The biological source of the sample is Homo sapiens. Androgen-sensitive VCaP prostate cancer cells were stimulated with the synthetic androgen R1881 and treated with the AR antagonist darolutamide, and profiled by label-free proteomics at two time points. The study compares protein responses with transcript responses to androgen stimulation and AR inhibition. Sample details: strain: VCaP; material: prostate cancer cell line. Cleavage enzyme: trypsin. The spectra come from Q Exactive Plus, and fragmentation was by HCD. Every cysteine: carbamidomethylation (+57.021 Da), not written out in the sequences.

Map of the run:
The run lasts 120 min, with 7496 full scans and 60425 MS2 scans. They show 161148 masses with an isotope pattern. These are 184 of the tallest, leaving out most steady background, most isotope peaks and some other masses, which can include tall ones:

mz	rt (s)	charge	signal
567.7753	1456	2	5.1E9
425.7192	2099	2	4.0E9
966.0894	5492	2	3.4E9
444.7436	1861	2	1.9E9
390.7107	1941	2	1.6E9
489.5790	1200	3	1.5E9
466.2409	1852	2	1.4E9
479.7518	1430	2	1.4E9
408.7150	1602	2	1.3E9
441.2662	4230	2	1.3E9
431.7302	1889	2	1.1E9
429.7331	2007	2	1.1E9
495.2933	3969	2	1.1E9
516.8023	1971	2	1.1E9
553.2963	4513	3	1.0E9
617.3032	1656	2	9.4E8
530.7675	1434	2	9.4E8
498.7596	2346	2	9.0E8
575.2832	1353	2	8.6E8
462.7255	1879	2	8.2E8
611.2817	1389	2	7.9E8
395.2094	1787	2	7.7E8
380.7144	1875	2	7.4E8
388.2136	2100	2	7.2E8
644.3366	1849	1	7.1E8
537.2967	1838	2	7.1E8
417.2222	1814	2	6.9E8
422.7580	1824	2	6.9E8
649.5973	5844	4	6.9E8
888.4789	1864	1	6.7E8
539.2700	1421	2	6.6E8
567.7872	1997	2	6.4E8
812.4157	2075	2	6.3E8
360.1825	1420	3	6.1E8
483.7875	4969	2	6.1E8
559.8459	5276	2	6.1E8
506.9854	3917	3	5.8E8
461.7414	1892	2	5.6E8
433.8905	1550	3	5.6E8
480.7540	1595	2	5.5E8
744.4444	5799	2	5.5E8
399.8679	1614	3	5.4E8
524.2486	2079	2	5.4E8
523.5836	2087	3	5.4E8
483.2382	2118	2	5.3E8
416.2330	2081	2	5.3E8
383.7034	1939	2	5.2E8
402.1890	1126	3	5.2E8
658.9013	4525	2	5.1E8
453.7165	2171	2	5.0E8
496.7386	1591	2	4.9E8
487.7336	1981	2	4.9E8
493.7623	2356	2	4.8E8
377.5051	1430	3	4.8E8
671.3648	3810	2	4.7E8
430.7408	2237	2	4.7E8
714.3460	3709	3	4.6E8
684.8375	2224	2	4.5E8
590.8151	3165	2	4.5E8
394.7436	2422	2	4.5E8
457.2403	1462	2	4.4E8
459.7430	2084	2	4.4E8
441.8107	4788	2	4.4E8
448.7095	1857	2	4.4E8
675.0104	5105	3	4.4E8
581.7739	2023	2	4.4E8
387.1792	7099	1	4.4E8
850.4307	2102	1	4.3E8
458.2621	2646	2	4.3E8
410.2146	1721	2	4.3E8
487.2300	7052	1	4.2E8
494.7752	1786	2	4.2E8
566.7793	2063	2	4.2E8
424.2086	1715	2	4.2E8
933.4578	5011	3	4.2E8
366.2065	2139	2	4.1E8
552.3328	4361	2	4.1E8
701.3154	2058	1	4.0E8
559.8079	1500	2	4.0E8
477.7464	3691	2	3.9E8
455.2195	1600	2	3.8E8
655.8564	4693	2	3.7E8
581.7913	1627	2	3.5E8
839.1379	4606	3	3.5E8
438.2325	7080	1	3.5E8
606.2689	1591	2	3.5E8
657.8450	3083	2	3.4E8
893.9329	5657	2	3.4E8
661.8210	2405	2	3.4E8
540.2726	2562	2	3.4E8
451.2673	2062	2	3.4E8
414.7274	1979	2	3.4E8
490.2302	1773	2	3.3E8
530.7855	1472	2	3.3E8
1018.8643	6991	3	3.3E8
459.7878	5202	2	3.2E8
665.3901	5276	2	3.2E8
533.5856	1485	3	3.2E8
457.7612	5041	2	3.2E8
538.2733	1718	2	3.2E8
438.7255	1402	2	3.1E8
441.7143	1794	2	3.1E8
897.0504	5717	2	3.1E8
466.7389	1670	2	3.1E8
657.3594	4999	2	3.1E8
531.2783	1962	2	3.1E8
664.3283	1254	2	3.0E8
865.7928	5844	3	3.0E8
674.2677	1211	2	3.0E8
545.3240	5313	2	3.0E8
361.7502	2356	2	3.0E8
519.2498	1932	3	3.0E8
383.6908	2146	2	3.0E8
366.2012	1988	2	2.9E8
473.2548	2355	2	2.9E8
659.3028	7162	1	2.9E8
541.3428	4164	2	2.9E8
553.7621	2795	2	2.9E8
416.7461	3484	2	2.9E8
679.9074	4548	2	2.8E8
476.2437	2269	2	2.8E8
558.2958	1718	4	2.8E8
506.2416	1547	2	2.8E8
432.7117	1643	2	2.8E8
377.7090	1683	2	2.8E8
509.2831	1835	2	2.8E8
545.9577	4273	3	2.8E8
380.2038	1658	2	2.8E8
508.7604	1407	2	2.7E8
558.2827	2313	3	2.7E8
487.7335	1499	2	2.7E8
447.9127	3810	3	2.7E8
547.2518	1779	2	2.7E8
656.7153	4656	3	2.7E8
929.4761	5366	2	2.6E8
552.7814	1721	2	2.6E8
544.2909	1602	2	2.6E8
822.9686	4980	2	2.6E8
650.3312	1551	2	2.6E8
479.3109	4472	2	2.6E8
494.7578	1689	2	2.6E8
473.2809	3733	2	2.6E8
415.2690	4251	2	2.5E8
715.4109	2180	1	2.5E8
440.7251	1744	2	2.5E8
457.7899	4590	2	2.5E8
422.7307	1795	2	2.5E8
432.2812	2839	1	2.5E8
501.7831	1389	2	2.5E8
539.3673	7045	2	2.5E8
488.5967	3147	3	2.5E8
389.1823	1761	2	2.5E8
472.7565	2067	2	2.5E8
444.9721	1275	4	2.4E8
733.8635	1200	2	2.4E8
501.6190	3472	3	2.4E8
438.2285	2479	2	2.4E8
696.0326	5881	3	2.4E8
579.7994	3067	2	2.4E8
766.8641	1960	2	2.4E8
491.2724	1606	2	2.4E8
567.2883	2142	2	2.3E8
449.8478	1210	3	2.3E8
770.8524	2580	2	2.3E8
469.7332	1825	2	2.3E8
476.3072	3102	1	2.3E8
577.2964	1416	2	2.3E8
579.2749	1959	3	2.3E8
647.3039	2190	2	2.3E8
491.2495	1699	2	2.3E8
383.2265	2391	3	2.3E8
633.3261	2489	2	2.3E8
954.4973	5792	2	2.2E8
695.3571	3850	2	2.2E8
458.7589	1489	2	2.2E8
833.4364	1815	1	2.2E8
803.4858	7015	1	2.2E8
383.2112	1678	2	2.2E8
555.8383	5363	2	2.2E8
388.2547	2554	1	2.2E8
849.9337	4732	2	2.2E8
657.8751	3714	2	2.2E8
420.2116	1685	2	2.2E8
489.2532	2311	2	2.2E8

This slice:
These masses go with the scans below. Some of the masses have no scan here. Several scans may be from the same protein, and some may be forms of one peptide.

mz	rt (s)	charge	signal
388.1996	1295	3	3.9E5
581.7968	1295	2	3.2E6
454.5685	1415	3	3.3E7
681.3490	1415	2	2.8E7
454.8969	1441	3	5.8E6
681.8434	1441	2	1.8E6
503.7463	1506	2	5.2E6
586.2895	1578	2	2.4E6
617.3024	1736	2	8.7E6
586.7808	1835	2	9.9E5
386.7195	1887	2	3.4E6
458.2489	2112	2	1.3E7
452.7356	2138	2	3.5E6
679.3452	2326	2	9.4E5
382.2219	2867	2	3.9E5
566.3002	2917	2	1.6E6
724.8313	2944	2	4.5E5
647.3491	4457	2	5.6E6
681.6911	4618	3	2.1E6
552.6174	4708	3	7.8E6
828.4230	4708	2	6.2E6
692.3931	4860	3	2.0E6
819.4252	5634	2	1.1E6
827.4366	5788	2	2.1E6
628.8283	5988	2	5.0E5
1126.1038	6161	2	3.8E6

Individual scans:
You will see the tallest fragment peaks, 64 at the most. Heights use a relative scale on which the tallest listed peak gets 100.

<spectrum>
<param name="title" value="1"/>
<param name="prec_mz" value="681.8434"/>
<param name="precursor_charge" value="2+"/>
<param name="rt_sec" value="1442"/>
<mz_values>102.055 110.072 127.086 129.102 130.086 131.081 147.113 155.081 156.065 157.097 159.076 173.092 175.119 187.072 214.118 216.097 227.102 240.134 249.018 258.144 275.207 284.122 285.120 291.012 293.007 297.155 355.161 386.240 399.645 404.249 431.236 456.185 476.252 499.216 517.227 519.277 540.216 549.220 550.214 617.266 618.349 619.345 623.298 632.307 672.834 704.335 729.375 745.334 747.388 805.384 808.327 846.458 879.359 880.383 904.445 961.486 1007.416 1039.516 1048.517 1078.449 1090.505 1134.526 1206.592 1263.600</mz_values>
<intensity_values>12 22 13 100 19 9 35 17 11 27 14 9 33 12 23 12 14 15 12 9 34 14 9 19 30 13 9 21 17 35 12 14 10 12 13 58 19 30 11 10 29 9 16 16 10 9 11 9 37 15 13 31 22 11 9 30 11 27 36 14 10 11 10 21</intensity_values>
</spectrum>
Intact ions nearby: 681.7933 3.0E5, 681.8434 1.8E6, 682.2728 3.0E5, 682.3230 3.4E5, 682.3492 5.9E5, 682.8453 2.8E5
Marked peaks:
  102.055 imm(E)
  129.102 a2
  130.086 y1-NH3
  131.081 internal GT-CO
  147.113 y1
  157.097 b2
  159.076 internal GT
  214.118 b3
  216.097 internal GGT
  240.134 internal EK-H2O
  258.144 internal EK
  275.207 y2
  297.155 b4-H2O
  386.240 y3-H2O
  404.249 y3
  499.216 b6-H2O
  517.227 b6
  519.277 y4
  618.349 y5
  623.298 y12-H2O 2+
  632.307 y12 2+
  672.834 p-H2O 2+
  729.375 y6-H2O
  745.334 b8
  747.388 y6
  846.458 y7
  961.486 y8
  1048.517 y9
  1206.592 y11
  1263.600 y12
Leading candidate: VGGTSDVEVN(+0.98)EKK
ID confidence: very strong

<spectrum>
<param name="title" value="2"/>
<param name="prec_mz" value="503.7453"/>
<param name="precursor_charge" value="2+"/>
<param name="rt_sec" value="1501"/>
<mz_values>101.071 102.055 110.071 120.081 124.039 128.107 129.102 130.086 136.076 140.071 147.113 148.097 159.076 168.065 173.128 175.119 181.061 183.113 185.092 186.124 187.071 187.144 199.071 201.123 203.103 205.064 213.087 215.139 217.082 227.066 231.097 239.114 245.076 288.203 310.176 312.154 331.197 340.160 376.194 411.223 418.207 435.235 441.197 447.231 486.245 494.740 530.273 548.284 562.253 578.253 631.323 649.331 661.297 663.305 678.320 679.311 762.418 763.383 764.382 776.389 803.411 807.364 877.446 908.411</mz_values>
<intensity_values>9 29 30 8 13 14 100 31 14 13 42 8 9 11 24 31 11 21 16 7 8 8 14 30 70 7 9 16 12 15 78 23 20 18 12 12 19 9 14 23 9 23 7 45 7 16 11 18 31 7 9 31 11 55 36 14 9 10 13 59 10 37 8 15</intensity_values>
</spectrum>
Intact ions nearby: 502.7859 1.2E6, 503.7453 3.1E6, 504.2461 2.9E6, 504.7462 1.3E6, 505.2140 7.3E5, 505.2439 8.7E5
Marked peaks:
  102.055 imm(E)
  175.119 y1
  203.103 a2
  213.087 b2-H2O
  231.097 b2
  376.194 y4
  447.231 y5
  494.740 p-H2O 2+
  562.253 y6
  663.305 y7
  776.389 y8
Leading candidate: TELTDASGGR
ID confidence: very strong
Looks chimeric with: EDITHTYK, 2+, precursor 503.75. Ions: y1 147.113, b2 245.076, y2 310.176, y3 411.223, y4 548.284, y5 649.331, y6 762.418, y7 877.446

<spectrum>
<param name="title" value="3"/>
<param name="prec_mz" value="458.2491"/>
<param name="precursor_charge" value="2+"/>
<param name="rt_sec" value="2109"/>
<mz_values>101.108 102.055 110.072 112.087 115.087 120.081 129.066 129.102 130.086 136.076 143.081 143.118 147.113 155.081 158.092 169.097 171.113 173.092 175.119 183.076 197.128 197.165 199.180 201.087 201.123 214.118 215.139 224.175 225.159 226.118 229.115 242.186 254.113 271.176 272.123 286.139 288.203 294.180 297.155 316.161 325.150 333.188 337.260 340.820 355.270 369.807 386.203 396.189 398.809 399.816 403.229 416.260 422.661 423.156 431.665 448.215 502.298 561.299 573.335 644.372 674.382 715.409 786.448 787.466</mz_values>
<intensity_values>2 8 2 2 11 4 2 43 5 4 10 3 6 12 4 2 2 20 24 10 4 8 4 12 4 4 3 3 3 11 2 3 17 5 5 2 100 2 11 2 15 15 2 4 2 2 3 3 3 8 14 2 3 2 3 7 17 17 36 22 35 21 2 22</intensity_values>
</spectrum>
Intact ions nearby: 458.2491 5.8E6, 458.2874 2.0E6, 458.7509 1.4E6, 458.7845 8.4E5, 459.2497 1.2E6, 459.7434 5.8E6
Marked peaks:
  102.055 a1
  112.087 imm(R-NH3)
  115.087 internal AA-CO
  143.081 internal AA
  143.118 internal AV-CO
  158.092 y1-NH3
  171.113 internal AV
  173.092 a2
  175.119 y1
  183.076 b2-H2O
  201.087 b2
  214.118 internal AAA
  254.113 b3-H2O
  271.176 y2-NH3
  272.123 b3
  286.139 internal AVD
  288.203 y2
  325.150 b4-H2O
  386.203 y3-NH3
  396.189 b5-H2O
  403.229 y3
  502.298 y4
  573.335 y5
  644.372 y6
  715.409 y7
  786.448 y8
Leading candidate: EAAAAVDIR
ID confidence: very strong
Looks chimeric with: KLILDSAR, 2+, precursor 458.28. Ions: b2 242.186, y3 333.188, b3 355.270, y4 448.215, y5 561.299, y6 674.382, y7 787.466

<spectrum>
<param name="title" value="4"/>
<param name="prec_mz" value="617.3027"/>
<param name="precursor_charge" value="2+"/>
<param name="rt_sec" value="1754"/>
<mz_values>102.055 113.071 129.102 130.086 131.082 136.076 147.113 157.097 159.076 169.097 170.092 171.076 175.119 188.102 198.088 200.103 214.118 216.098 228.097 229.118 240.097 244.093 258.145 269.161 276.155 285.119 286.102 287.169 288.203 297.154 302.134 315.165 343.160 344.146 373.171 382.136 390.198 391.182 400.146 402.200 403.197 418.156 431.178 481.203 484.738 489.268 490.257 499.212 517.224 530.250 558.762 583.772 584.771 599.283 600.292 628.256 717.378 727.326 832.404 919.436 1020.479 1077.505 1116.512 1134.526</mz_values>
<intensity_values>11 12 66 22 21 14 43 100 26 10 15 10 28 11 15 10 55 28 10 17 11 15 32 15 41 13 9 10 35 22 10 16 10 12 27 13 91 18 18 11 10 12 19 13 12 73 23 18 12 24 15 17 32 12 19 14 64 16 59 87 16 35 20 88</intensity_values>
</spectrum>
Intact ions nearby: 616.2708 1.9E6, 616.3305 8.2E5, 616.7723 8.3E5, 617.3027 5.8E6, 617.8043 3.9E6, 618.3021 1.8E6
Against scan 1, this peptide measures about 129.08 Da lighter. Shared peaks include that scan's b2, b3, b6 and y1. Moved by the same mass: that scan's y4 to 390.198 (y3 here), y5 to 489.268 (y4 here), y7 to 717.378 (y6 here), y8 to 832.404 (y7 here), y9 to 919.436 (y8 here).
Marked peaks:
  102.055 imm(E)
  129.102 a2
  130.086 y1-NH3
  131.082 internal GT-CO
  147.113 y1
  157.097 b2
  159.076 internal GT
  198.088 internal GGT-H2O
  214.118 b3
  216.098 internal GGT
  229.118 internal VE
  244.093 internal NE
  258.145 y2-H2O
  276.155 y2
  287.169 a4
  297.154 b4-H2O
  302.134 internal SDV
  315.165 b4
  343.160 internal EVN
  344.146 internal DVE
  373.171 y3-NH3
  390.198 y3
  402.200 b5
  431.178 internal SDVE
  489.268 y4
  499.212 b6-H2O
  517.224 b6
  530.250 y10-H2O 2+
  558.762 y11-H2O 2+
  717.378 y6
  727.326 b8-H2O
  832.404 y7
  919.436 y8
  1020.479 y9
  1077.505 y10
  1116.512 y11-H2O
  1134.526 y11
Leading candidate: VGGTSDVEVNEK
ID confidence: very strong

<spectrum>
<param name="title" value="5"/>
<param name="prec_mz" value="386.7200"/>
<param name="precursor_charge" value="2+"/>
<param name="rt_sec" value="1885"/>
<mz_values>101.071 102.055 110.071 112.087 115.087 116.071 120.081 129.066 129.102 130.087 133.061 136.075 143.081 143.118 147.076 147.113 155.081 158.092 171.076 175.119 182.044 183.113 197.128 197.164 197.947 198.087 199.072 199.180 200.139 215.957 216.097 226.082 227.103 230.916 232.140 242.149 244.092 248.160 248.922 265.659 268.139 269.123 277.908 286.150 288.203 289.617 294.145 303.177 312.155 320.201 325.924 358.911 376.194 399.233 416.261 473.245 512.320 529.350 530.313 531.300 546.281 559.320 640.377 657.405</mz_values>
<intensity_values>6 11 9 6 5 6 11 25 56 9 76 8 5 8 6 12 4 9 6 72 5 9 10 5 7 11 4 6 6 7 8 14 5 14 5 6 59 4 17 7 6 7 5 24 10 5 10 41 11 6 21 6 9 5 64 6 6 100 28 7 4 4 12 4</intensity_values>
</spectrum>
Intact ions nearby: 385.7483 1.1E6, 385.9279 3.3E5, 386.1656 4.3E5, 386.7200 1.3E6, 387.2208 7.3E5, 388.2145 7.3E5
Marked peaks:
  101.071 imm(Q)
  102.055 a1
  112.087 imm(R-NH3)
  158.092 y1-NH3
  175.119 y1
  216.097 a3
  226.082 b3-H2O
  244.092 b3
  288.203 y2
  399.233 y3-NH3
  416.261 y3
  512.320 y4-NH3
  529.350 y4
Leading candidate: EGGIQLR
ID confidence: moderate

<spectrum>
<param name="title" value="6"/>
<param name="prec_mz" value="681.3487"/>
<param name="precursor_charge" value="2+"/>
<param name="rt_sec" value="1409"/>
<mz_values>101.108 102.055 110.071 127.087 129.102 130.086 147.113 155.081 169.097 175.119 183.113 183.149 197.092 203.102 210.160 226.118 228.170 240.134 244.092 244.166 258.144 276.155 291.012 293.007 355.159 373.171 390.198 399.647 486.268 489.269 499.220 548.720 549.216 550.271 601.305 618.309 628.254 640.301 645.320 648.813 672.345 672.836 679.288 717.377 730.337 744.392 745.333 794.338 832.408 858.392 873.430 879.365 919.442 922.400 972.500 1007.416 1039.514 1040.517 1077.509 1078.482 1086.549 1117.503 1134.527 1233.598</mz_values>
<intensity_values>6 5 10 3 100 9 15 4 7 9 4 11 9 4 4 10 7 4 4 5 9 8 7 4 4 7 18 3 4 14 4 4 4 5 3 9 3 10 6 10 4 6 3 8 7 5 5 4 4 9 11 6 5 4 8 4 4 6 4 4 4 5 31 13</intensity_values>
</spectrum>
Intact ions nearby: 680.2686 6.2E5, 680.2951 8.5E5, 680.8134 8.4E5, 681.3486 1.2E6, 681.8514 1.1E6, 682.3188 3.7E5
Compared with scan 4, this peptide measures about 128.09 Da heavier. The peaks in common include scan 4's y2, y3, y4, y6, y7, y8, y10 and y11. Moved by the same mass: scan 4's b6 to 645.320 (b7 here).
Marked peaks:
  101.108 a1
  102.055 imm(E)
  129.102 y1-H2O
  130.086 y1-NH3
  147.113 y1
  210.160 b2-H2O
  228.170 b2
  244.092 internal NE
  258.144 y2-H2O
  276.155 y2
  373.171 y3-NH3
  390.198 y3
  489.269 y4
  618.309 y5
  645.320 b7
  672.345 p-H2O 2+
  672.836 p-NH3 2+
  717.377 y6
  744.392 b8
  832.408 y7
  873.430 b9
  919.442 y8
  972.500 b10
  1077.509 y10
  1086.549 b11
  1117.503 y11-NH3
  1134.527 y11
  1233.598 y12
Leading candidate: KVGGTSDVEVNEK
ID confidence: very strong

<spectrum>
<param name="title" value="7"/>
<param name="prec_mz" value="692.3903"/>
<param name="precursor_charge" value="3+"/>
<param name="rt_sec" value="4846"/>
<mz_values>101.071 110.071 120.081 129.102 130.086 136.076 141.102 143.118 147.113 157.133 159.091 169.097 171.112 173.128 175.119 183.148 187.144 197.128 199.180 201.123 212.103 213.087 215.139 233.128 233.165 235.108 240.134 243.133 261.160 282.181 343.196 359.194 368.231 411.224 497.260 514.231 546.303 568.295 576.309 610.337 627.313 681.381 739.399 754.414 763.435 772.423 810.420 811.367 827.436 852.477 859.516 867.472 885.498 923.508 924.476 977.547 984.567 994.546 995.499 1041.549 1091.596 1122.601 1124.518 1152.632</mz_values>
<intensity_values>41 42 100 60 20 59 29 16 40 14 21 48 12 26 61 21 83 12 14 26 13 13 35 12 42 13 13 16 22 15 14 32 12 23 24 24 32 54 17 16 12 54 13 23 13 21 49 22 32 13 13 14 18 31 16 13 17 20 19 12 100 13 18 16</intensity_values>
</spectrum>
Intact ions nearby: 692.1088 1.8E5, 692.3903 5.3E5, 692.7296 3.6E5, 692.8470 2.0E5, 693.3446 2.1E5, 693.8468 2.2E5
Marked peaks:
  101.071 imm(Q)
  110.071 imm(H)
  175.119 y1
  282.181 internal PAL
  343.196 b6 2+
  411.224 internal PALE
  497.260 y4
  546.303 y10 2+
  568.295 y5
  681.381 y6
  754.414 b7-H2O
  772.423 b7
  810.420 y7
  885.498 b8
  923.508 y8
  984.567 b9
  994.546 y9
  1091.596 y10
Leading candidate: KIS(+27.99)SIQSIVPALEIANAHR
ID confidence: very weak
Alternative assignments: KISS(+27.99)IQSIVPALEIANAHR (very weak); KISSIQS(+27.99)IVPALEIANAHR (very weak)
The fragments leave the site open.

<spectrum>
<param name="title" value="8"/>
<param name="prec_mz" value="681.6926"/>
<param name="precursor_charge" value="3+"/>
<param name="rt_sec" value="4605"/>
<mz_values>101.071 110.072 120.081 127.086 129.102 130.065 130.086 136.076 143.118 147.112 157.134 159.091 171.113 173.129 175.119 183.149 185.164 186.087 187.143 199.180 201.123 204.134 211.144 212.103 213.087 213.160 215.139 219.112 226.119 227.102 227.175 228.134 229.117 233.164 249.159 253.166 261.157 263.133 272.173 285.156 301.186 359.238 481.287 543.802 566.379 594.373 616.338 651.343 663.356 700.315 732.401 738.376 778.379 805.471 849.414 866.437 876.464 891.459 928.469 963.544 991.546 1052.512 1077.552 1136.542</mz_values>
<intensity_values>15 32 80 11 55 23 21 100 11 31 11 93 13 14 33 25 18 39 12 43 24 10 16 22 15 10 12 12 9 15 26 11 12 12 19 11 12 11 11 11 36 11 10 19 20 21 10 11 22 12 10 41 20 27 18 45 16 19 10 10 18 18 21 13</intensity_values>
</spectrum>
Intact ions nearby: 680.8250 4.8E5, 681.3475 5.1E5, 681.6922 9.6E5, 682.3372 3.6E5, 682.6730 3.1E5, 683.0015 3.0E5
Marked peaks:
  101.071 imm(Q)
  127.086 b2-NH3 2+
  136.076 imm(Y)
  159.091 imm(W)
  175.119 y1
  253.166 b2-NH3
  359.238 y3
  481.287 b4
  566.379 a5
  594.373 b5
  651.343 y5
  738.376 y6
  805.471 b7
  849.414 y7-NH3
  866.437 y7
  963.544 a8
  991.546 b8
  1052.512 y8
Leading candidate: LRPNIPNWWQSYEALR
ID confidence: very strong

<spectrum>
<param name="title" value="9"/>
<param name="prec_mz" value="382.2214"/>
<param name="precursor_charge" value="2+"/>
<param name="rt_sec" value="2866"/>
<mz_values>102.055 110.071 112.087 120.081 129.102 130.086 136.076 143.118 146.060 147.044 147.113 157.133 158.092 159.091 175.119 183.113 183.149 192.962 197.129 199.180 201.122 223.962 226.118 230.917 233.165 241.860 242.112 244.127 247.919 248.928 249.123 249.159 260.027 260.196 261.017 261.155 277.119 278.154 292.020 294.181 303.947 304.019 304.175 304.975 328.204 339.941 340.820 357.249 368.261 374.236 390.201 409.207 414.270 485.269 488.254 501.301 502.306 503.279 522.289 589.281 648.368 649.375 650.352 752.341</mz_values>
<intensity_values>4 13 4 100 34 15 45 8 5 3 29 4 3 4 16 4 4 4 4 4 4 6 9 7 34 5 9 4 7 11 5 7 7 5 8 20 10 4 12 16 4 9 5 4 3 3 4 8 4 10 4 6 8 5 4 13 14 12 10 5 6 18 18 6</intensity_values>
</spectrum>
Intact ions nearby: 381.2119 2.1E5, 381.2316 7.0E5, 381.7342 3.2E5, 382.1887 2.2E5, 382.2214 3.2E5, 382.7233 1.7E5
Marked peaks:
  102.055 imm(E)
  120.081 imm(F)
  129.102 y1-H2O
  130.086 y1-NH3
  147.113 y1
  157.133 a2
  522.289 y4
  650.352 y6
Leading candidate: IAGFEVK
ID confidence: weak
Alternative assignments: IFGGEIK (very weak)
More than one peptide fits the precursor and some of the fragments.

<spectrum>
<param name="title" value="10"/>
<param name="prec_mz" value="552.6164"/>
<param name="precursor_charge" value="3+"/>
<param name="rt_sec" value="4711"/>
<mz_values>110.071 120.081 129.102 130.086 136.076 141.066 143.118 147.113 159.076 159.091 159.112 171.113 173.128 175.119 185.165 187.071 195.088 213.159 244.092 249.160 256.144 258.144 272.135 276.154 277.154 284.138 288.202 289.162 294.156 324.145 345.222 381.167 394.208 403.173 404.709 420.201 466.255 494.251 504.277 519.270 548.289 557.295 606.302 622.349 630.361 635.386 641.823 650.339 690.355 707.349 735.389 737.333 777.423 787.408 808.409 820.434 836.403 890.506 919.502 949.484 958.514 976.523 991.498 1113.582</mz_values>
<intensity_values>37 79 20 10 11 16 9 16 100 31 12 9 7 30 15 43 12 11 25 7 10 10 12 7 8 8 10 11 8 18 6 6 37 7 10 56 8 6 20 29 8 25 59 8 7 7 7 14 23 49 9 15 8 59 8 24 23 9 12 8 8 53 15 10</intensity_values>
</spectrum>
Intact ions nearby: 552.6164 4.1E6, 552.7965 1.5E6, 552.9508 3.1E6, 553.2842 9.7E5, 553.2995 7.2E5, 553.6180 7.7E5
Marked peaks:
  110.071 imm(H)
  143.118 internal GL-CO
  159.076 a2
  159.091 imm(W)
  171.113 internal GL
  175.119 y1
  185.165 internal VL-CO
  187.071 b2
  195.088 internal HG
  213.159 internal VL
  244.092 b3
  272.135 y2-NH3
  289.162 y2
  294.156 internal HGV
  324.145 internal WH
  381.167 internal WHG
  403.173 y3-NH3
  420.201 y3
  494.251 internal GLWH
  519.270 y4
  548.289 y10-H2O 2+
  557.295 y10 2+
  606.302 y5
  641.823 y11-NH3 2+
  650.339 y11 2+
  707.349 y6
  735.389 y13 2+
  737.333 b7
  808.409 a8
  820.434 y7
  836.403 b8
  919.502 y8
  949.484 b9
  958.514 y9-H2O
  976.523 y9
  1113.582 y10
Leading candidate: DAGLWHGVLTSVMNR
ID confidence: very strong

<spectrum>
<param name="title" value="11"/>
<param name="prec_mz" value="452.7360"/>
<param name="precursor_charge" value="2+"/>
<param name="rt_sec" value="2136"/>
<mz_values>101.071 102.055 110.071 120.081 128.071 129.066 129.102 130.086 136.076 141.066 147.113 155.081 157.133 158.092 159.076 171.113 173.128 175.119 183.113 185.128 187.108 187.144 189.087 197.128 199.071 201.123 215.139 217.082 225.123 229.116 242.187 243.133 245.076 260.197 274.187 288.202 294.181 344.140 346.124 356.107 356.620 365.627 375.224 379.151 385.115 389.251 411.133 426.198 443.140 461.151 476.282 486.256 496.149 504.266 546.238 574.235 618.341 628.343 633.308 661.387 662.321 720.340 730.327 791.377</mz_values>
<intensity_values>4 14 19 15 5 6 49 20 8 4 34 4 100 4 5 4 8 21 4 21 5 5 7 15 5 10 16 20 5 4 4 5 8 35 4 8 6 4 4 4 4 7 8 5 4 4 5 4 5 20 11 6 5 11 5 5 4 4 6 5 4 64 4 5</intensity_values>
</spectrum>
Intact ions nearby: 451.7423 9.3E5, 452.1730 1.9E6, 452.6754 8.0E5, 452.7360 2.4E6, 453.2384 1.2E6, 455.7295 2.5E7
Marked peaks:
  102.055 imm(E)
  129.102 y1-H2O
  130.086 y1-NH3
  147.113 y1
  157.133 a2
  173.128 internal LS-CO
  183.113 internal LS-H2O
  185.128 b2
  189.087 internal SE-CO
  199.071 internal SE-H2O
  201.123 internal LS
  217.082 internal SE
  229.116 internal DL
  242.187 y2-H2O
  245.076 internal ED
  260.197 y2
  346.124 internal SEE
  375.224 y3
  461.151 internal SEED
  486.256 y4-H2O
  504.266 y4
  633.308 y5
  720.340 y6
Leading candidate: ALSEEDLK
ID confidence: very strong

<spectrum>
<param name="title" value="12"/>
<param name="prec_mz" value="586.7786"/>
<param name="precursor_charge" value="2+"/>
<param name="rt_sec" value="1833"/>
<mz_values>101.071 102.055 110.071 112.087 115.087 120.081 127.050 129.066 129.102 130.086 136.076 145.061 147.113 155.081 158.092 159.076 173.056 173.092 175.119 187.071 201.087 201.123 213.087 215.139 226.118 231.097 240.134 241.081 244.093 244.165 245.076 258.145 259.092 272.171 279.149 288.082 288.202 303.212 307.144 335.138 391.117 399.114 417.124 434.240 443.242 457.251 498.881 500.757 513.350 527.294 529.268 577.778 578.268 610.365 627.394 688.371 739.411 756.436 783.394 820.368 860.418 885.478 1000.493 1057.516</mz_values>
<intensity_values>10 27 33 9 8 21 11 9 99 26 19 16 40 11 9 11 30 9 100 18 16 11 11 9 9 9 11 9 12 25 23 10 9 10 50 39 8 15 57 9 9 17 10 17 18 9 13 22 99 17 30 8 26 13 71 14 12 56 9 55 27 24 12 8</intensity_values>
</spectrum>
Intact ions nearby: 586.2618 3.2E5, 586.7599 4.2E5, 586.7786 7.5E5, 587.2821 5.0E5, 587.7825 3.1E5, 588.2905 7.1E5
Marked peaks:
  102.055 imm(E)
  112.087 imm(R-NH3)
  145.061 a2
  158.092 y1-NH3
  173.056 b2
  175.119 y1
  231.097 internal EE-CO
  241.081 internal EE-H2O
  244.093 internal EN
  245.076 internal DE
  259.092 internal EE
  288.082 b3
  303.212 y2
  399.114 b4-H2O
  417.124 b4
  434.240 y7-H2O 2+
  443.242 y7 2+
  500.757 y8 2+
  513.350 y4
  529.268 y9 2+
  577.778 p-H2O 2+
  578.268 p-NH3 2+
  610.365 y5-NH3
  627.394 y5
  739.411 y6-NH3
  756.436 y6
  885.478 y7
Leading candidate: N(+0.98)GDEENPLKR
ID confidence: very strong

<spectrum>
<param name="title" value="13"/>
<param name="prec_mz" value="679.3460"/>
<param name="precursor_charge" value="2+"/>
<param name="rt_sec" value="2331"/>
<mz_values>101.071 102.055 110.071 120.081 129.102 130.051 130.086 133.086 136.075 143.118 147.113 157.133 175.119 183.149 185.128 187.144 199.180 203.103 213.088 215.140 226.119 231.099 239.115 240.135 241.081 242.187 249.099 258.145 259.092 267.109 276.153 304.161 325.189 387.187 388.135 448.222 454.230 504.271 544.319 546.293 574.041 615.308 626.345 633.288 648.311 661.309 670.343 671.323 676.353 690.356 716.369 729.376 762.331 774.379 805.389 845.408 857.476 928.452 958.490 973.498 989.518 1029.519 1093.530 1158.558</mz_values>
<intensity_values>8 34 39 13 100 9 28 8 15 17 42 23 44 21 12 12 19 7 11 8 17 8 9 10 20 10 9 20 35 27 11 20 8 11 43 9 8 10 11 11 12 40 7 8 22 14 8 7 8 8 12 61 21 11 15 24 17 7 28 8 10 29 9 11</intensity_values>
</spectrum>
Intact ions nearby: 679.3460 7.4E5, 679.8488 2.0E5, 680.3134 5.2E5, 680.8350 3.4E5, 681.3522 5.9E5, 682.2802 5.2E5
Marked peaks: no assignments
Leading candidate: unassigned

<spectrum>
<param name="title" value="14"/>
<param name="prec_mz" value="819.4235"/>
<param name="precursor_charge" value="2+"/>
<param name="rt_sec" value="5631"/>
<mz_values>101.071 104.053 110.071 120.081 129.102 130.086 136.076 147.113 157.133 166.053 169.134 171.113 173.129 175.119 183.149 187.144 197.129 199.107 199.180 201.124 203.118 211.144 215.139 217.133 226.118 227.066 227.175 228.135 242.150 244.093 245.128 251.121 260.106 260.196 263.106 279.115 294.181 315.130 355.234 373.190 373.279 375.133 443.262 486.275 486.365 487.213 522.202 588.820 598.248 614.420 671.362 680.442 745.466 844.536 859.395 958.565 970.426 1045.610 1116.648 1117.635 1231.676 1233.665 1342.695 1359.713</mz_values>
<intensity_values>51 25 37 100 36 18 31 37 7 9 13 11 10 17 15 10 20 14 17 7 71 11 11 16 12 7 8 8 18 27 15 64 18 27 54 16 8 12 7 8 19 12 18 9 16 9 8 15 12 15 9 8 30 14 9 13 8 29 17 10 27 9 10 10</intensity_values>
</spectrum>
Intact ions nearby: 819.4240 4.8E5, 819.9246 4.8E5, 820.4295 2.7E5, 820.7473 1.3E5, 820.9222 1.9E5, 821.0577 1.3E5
Marked peaks:
  101.071 imm(Q)
  104.053 imm(M)
  120.081 imm(F)
  129.102 y1-H2O
  130.086 y1-NH3
  147.113 y1
  199.180 internal LL-CO
  227.175 internal LL
  242.150 internal QL
  244.093 internal QD
  251.121 a2
  260.106 internal MQ
  260.196 y2
  279.115 b2
  315.130 internal QDA
  355.234 internal QLL
  373.190 internal MQL
  373.279 y3
  375.133 internal MQD
  486.275 internal MQLL
  486.365 y4
  522.202 b4
  614.420 y5
  671.362 y12-H2O 2+
  745.466 y6
  844.536 y7
  958.565 y8
  1045.610 y9
  1116.648 y10
  1231.676 y11
  1342.695 y12-NH3
  1359.713 y12
Leading candidate: FMQDASNVMQLLLK
ID confidence: very strong

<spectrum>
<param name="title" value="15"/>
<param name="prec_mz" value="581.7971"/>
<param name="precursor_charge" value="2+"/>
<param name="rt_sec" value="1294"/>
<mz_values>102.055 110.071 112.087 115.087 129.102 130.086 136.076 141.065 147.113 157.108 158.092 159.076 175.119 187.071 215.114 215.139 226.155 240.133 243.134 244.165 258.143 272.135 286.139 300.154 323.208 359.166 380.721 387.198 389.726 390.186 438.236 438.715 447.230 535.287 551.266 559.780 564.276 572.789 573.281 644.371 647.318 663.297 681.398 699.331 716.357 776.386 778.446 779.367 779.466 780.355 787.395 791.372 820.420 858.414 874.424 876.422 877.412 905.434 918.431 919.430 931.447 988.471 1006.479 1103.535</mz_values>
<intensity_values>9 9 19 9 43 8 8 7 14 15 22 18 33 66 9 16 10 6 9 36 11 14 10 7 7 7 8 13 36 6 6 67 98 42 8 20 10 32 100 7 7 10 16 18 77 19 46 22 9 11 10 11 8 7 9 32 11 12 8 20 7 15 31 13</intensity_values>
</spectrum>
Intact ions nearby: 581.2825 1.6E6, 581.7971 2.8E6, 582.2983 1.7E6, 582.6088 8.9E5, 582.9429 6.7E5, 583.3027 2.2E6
Against scan 2, the neutral mass is about 156.10 Da heavier. Recurring here: scan 2's y1, y5 and y8. Moved by the same mass: that scan's b2 to 387.198 (b3 here).
Marked peaks:
  102.055 imm(E)
  112.087 imm(R-NH3)
  141.065 internal AS-H2O
  157.108 y1-H2O
  158.092 y1-NH3
  159.076 internal AS
  175.119 y1
  187.071 internal DA
  215.114 y2-NH3
  215.139 internal LT
  243.134 internal EL
  272.135 y3-NH3
  359.166 y4-NH3
  387.198 b3
  447.230 y5
  572.789 p-H2O 2+
  573.281 p-NH3 2+
  699.331 b6-NH3
  716.357 b6
  776.386 y8
  787.395 b7
  874.424 b8
  905.434 y9
  931.447 b9
  988.471 b10
  1006.479 y10
Leading candidate: RTELTDASGGR
ID confidence: very strong

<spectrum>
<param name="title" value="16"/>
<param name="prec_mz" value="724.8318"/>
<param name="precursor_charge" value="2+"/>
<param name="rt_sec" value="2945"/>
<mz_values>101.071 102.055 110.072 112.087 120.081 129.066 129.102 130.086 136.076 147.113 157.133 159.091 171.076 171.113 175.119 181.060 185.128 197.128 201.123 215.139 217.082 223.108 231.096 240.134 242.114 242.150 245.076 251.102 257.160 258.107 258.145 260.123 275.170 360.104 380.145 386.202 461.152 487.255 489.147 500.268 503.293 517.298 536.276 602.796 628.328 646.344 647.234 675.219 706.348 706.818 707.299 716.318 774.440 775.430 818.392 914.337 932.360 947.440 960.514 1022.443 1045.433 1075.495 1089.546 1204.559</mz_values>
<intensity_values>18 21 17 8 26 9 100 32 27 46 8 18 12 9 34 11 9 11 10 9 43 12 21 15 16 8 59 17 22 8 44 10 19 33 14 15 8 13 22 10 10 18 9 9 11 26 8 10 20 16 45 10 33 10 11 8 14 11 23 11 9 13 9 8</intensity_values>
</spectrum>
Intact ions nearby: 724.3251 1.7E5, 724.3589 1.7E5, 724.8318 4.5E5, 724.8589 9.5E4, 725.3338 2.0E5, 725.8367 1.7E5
Marked peaks:
  101.071 imm(Q)
  102.055 imm(E)
  129.102 y1-H2O
  130.086 y1-NH3
  147.113 y1
  159.091 imm(W)
  217.082 a2
  245.076 b2
  257.160 y2-H2O
  258.107 internal EQ
  258.145 y2-NH3
  275.170 y2
  360.104 b3
  386.202 y3-H2O
  461.152 a4
  489.147 b4
  500.268 y4-NH3
  517.298 y4
  536.276 y8-H2O 2+
  602.796 y9 2+
  628.328 y5-H2O
  646.344 y5
  647.234 a5
  675.219 b5
  716.318 p-NH3 2+
  774.440 y6
  932.360 b7
  960.514 y7
  1045.433 b8
  1089.546 y8
Leading candidate: DEDEWKELEQK
ID confidence: very strong
Looks chimeric with: TSALQEEADSIQR, 2+, precursor 724.35. Ions: y1 175.119, b3 260.123, y4 503.293, y8 947.440, y9 1075.495

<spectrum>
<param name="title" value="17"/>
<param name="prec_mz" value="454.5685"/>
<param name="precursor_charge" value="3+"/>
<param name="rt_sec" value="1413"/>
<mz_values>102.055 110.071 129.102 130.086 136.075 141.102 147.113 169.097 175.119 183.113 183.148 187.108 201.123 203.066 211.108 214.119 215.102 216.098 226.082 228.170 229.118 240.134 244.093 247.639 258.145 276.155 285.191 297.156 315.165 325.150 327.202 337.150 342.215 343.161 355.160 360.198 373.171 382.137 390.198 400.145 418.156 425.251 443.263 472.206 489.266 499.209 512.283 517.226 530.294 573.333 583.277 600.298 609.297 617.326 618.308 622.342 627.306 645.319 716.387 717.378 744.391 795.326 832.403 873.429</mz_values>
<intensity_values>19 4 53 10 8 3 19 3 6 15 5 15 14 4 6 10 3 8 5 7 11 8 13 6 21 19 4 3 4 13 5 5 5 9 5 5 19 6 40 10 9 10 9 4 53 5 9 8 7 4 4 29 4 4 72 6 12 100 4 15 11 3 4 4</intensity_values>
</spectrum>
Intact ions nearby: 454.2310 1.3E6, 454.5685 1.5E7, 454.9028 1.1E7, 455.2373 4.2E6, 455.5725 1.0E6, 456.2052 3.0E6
Same neutral mass as scan 6, at another charge and at about the same time. Recurring here: scan 6's b9, y1, y2, y3, y4, y5, y6 and y7.
Marked peaks:
  102.055 imm(E)
  129.102 y1-H2O
  130.086 y1-NH3
  147.113 y1
  187.108 internal DV-CO
  201.123 internal VE-CO
  203.066 internal SD
  211.108 internal VE-H2O
  214.119 internal VN
  215.102 internal DV
  216.098 internal GGT
  226.082 internal NE-H2O
  228.170 b2
  229.118 internal VE
  244.093 internal NE
  258.145 y2-H2O
  276.155 y2
  285.191 b3
  315.165 internal VGGT
  325.150 internal EVN-H2O
  342.215 b4
  343.161 internal EVN
  373.171 y3-NH3
  390.198 y3
  425.251 b5-H2O
  443.263 b5
  472.206 internal EVNE
  489.266 y4
  512.283 b6-H2O
  530.294 b6
  600.298 y5-H2O
  617.326 a7
  618.308 y5
  627.306 b7-H2O
  645.319 b7
  717.378 y6
  744.391 b8
  832.403 y7
  873.429 b9
Leading candidate: KVGGTSDVEVNEK
ID confidence: very strong

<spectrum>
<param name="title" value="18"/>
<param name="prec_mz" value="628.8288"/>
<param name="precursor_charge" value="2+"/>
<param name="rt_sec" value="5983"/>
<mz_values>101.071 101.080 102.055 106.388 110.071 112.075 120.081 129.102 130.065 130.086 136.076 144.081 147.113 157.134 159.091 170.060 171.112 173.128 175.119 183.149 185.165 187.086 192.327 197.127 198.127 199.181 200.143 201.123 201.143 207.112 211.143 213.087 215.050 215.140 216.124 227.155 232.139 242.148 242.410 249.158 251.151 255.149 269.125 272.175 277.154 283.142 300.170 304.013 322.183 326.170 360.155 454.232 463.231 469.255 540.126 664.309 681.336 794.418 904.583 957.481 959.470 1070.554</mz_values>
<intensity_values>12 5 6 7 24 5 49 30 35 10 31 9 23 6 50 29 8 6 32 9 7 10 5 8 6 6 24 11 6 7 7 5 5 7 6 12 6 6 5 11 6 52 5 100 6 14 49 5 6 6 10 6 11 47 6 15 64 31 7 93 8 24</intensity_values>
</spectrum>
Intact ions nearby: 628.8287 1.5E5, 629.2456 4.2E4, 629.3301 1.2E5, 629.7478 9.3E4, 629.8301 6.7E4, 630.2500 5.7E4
Marked peaks:
  120.081 imm(F)
  136.076 imm(Y)
  159.091 imm(W)
  175.119 y1
  183.149 internal LP-CO
  211.143 internal LP
  213.087 internal PD
  249.158 internal LY-CO
  272.175 a2
  277.154 internal LY
  300.170 b2
  322.183 y2
  326.170 internal LPD
  360.155 internal PDF
  463.231 b3
  469.255 y3
  664.309 y5-NH3
  681.336 y5
  794.418 y6
  957.481 y7
  1070.554 y8
Leading candidate: WLYLPDFFR
ID confidence: very strong

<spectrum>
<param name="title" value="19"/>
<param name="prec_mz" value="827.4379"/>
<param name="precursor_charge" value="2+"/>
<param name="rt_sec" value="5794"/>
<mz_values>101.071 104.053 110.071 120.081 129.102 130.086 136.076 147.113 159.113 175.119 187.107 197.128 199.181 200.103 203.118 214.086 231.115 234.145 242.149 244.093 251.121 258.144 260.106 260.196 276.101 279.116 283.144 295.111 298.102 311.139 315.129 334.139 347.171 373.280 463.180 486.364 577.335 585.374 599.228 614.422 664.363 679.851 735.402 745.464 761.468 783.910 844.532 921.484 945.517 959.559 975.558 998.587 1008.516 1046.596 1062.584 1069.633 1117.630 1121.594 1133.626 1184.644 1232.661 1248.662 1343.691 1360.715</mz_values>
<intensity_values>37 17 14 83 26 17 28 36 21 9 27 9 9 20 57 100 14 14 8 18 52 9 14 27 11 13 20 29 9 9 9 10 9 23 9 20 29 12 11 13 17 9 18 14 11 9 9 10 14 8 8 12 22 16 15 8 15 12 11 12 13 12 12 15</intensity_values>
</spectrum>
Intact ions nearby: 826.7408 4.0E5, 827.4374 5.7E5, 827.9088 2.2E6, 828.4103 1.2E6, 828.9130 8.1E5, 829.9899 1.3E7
Marked peaks:
  101.071 imm(Q)
  120.081 imm(F)
  129.102 y1-H2O
  130.086 y1-NH3
  147.113 y1
  159.113 a2
  187.107 b2
  234.145 y2
  258.144 b3
  347.171 internal AQF
  577.335 y5
  664.363 y6
  735.402 y7
  783.910 y14 2+
  921.484 y8
  1008.516 y9
  1121.594 y10
Leading candidate: SVAQFLSWASPFVSK
ID confidence: very strong

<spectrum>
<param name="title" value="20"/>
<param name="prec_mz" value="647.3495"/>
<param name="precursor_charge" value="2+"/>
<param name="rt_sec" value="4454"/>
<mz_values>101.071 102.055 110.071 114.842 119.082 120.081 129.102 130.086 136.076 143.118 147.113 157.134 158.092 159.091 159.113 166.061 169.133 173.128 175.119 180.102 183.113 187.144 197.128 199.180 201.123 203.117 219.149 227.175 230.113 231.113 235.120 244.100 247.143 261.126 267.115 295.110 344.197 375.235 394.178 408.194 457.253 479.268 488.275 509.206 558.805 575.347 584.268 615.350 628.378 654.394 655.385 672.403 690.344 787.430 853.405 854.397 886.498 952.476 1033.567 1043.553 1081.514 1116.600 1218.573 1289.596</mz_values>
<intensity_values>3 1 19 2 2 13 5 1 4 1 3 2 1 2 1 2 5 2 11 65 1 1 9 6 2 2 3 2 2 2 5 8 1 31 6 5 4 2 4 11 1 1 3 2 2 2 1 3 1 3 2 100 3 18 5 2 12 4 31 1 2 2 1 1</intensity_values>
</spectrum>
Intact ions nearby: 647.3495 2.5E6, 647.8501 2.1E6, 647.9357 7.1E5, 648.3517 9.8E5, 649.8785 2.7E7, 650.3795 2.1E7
Marked peaks:
  120.081 imm(F)
  158.092 y1-NH3
  173.128 internal SL-CO
  175.119 y1
  183.113 internal SL-H2O
  197.128 b2-CH4SO
  201.123 internal SL
  219.149 internal FV-CO
  247.143 internal FV
  261.126 b2
  267.115 internal M(+15.99)F-CO
  295.110 internal M(+15.99)F
  344.197 b3-CH4SO
  375.235 y3
  394.178 internal M(+15.99)FV
  408.194 b3
  509.206 internal M(+15.99)FVD
  575.347 y5
  615.350 p-CH4SO 2+
  654.394 y6-H2O
  672.403 y6
  787.430 y7
  886.498 y8
  1033.567 y9
  1116.600 y10-CH4SO
Leading candidate: IM(+15.99)FVDPSLTVR
ID confidence: very strong

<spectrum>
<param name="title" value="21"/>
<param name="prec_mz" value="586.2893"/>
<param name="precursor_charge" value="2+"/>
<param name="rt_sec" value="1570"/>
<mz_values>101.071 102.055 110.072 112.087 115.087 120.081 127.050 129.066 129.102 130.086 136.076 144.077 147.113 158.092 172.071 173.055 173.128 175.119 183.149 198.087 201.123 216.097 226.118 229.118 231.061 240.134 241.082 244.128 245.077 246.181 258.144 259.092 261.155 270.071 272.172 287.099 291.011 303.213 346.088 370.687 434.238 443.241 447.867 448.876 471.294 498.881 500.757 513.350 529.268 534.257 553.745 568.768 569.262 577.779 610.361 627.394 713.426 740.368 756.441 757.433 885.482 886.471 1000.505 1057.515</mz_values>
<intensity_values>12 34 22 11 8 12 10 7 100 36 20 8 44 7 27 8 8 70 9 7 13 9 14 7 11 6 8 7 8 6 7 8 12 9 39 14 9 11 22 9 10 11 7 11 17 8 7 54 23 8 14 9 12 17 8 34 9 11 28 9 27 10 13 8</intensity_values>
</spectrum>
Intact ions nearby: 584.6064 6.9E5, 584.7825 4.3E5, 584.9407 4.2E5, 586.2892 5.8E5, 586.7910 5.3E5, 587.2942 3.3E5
Relative to scan 12, this peptide measures about 0.98 Da lighter. Recurring here: scan 12's y2, y4, y5, y6, y7, y7 2+, y8 2+ and y9 2+. Moved by the same mass: that scan's b2 to 172.071, b3 to 287.099.
Marked peaks:
  102.055 imm(E)
  112.087 imm(R-NH3)
  144.077 a2
  158.092 y1-NH3
  172.071 b2
  175.119 y1
  270.071 b3-NH3
  287.099 b3
  303.213 y2
  434.238 y7-H2O 2+
  443.241 y7 2+
  500.757 y8 2+
  513.350 y4
  529.268 y9 2+
  577.779 p-NH3 2+
  610.361 y5-NH3
  627.394 y5
  756.441 y6
  885.482 y7
  1000.505 y8
Leading candidate: NGDEENPLKR
ID confidence: very strong

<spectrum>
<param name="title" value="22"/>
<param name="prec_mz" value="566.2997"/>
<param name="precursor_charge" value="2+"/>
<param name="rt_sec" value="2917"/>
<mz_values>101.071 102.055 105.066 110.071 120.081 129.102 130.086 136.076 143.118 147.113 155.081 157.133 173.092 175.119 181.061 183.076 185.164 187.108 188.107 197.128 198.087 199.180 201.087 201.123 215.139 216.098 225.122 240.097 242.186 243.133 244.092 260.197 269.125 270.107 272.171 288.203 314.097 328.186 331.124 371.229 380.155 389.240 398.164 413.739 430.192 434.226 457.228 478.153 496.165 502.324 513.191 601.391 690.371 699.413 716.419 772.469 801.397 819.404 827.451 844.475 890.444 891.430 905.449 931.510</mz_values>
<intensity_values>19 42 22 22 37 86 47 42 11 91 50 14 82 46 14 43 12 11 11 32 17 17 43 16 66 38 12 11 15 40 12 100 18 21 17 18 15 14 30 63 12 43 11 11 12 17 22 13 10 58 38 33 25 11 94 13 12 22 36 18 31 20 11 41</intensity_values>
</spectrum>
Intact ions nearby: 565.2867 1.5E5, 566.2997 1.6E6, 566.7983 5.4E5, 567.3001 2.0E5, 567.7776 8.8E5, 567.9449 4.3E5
Marked peaks:
  101.071 imm(Q)
  102.055 a1
  129.102 y1-H2O
  130.086 y1-NH3
  147.113 y1
  173.092 a2
  183.076 b2-H2O
  198.087 internal SQ-H2O
  201.087 b2
  215.139 internal IE-CO
  216.098 internal SQ
  225.122 internal IE-H2O
  242.186 y2-H2O
  243.133 internal IE
  244.092 internal QD
  260.197 y2
  270.107 b3-H2O
  328.186 internal DVI
  331.124 internal SQD
  371.229 y3-H2O
  389.240 y3
  398.164 b4-H2O
  413.739 y7-H2O 2+
  430.192 internal SQDV
  457.228 internal DVIE
  502.324 y4
  513.191 b5-H2O
  601.391 y5
  716.419 y6
  827.451 y7-NH3
  844.475 y7
  931.510 y8
Leading candidate: EASQDVIELK
ID confidence: very strong

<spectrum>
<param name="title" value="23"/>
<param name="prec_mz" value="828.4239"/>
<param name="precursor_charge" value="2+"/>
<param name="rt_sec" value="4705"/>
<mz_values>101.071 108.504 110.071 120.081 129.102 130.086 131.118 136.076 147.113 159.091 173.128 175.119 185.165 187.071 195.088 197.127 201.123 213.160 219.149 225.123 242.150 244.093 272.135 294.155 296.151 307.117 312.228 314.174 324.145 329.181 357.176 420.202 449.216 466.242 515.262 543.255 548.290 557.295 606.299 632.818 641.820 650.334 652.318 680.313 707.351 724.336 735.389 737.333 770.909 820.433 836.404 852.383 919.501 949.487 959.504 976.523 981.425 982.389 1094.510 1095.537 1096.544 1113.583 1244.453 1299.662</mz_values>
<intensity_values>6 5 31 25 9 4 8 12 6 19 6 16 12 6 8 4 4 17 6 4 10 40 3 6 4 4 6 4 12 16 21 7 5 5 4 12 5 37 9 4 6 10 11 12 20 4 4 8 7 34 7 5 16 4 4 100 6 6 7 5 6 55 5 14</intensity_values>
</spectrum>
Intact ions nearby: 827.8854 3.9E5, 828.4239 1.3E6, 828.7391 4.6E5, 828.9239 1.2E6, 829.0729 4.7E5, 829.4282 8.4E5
The same neutral mass as scan 10, in a different charge state and at about the same time. The peaks in common include that scan's y6, y7, y8, y9, y10, y10 2+, y11 2+ and y13 2+.
Marked peaks:
  110.071 imm(H)
  159.091 imm(W)
  175.119 y1
  185.165 internal VL-CO
  187.071 b2
  195.088 internal HG
  213.160 internal VL
  242.150 internal AGL
  244.093 b3
  272.135 y2-NH3
  294.155 internal HGV
  296.151 internal WH-CO
  324.145 internal WH
  329.181 a4
  357.176 b4
  420.202 y3
  466.242 b9-H2O 2+
  515.262 a5
  543.255 b5
  548.290 y10-H2O 2+
  557.295 y10 2+
  606.299 y5
  641.820 y11-NH3 2+
  650.334 y11 2+
  652.318 a6
  680.313 b6
  707.351 y6
  735.389 y13 2+
  737.333 b7
  770.909 y14 2+
  820.433 y7
  836.404 b8
  919.501 y8
  949.487 b9
  959.504 y9-NH3
  976.523 y9
  1113.583 y10
  1299.662 y11
Leading candidate: DAGLWHGVLTSVMNR
ID confidence: very strong

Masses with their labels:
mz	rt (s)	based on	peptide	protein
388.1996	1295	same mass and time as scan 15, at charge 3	RTELTDASGGR	DIP2A
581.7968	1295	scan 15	RTELTDASGGR	DIP2A
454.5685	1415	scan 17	KVGGTSDVEVNEK	HSPD1
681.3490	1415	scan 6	KVGGTSDVEVNEK	HSPD1
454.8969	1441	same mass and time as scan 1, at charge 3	VGGTSDVEVN(+0.98)EKK	HSPD1
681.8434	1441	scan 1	VGGTSDVEVN(+0.98)EKK	HSPD1
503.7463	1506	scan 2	TELTDASGGR	DIP2A
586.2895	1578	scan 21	NGDEENPLKR	RBM5
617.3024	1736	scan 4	VGGTSDVEVNEK	HSPD1
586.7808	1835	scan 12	N(+0.98)GDEENPLKR	RBM5
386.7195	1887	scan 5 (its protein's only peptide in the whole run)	EGGIQLR (uncertain)	BTNL9, if the peptide is right (rests on one peptide)
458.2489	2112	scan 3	EAAAAVDIR	DIP2A
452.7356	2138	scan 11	ALSEEDLK	PSD3
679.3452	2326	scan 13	unlabelled	-
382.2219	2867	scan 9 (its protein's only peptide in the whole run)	IAGFEVK (only a guess)	FBXO11, if the peptide is right (rests on one peptide)
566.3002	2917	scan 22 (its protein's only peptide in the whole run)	EASQDVIELK	KLHL26 (rests on one peptide)
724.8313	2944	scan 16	DEDEWKELEQK	CDV3
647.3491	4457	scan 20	IM(+15.99)FVDPSLTVR	AGR2 (or a close relative)
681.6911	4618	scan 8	LRPNIPNWWQSYEALR	ACVR1B
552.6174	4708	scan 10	DAGLWHGVLTSVMNR	DIP2A
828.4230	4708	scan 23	DAGLWHGVLTSVMNR	DIP2A
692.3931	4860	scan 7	KIS(+27.99)SIQSIVPALEIANAHR (only a guess)	HSPD1, if the peptide is right
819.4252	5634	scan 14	FMQDASNVMQLLLK	RANBP6
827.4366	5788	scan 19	SVAQFLSWASPFVSK	CDC42BPG
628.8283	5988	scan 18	WLYLPDFFR	PIEZO1
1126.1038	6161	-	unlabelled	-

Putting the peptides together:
- Scans 1, 4, 6 and 17: 3 peptides of 60 kDa heat shock protein, mitochondrial (HSPD1, P10809). These scans cover residues 405-418 of its 573 residues. Scan 7 may belong here too.
- Scans 2, 3, 10, 15 and 23: 4 peptides of Disco-interacting protein 2 homolog A (DIP2A, Q14689). These scans cover residues 560-574, 1113-1121 and 1438-1448 of its 1571 residues.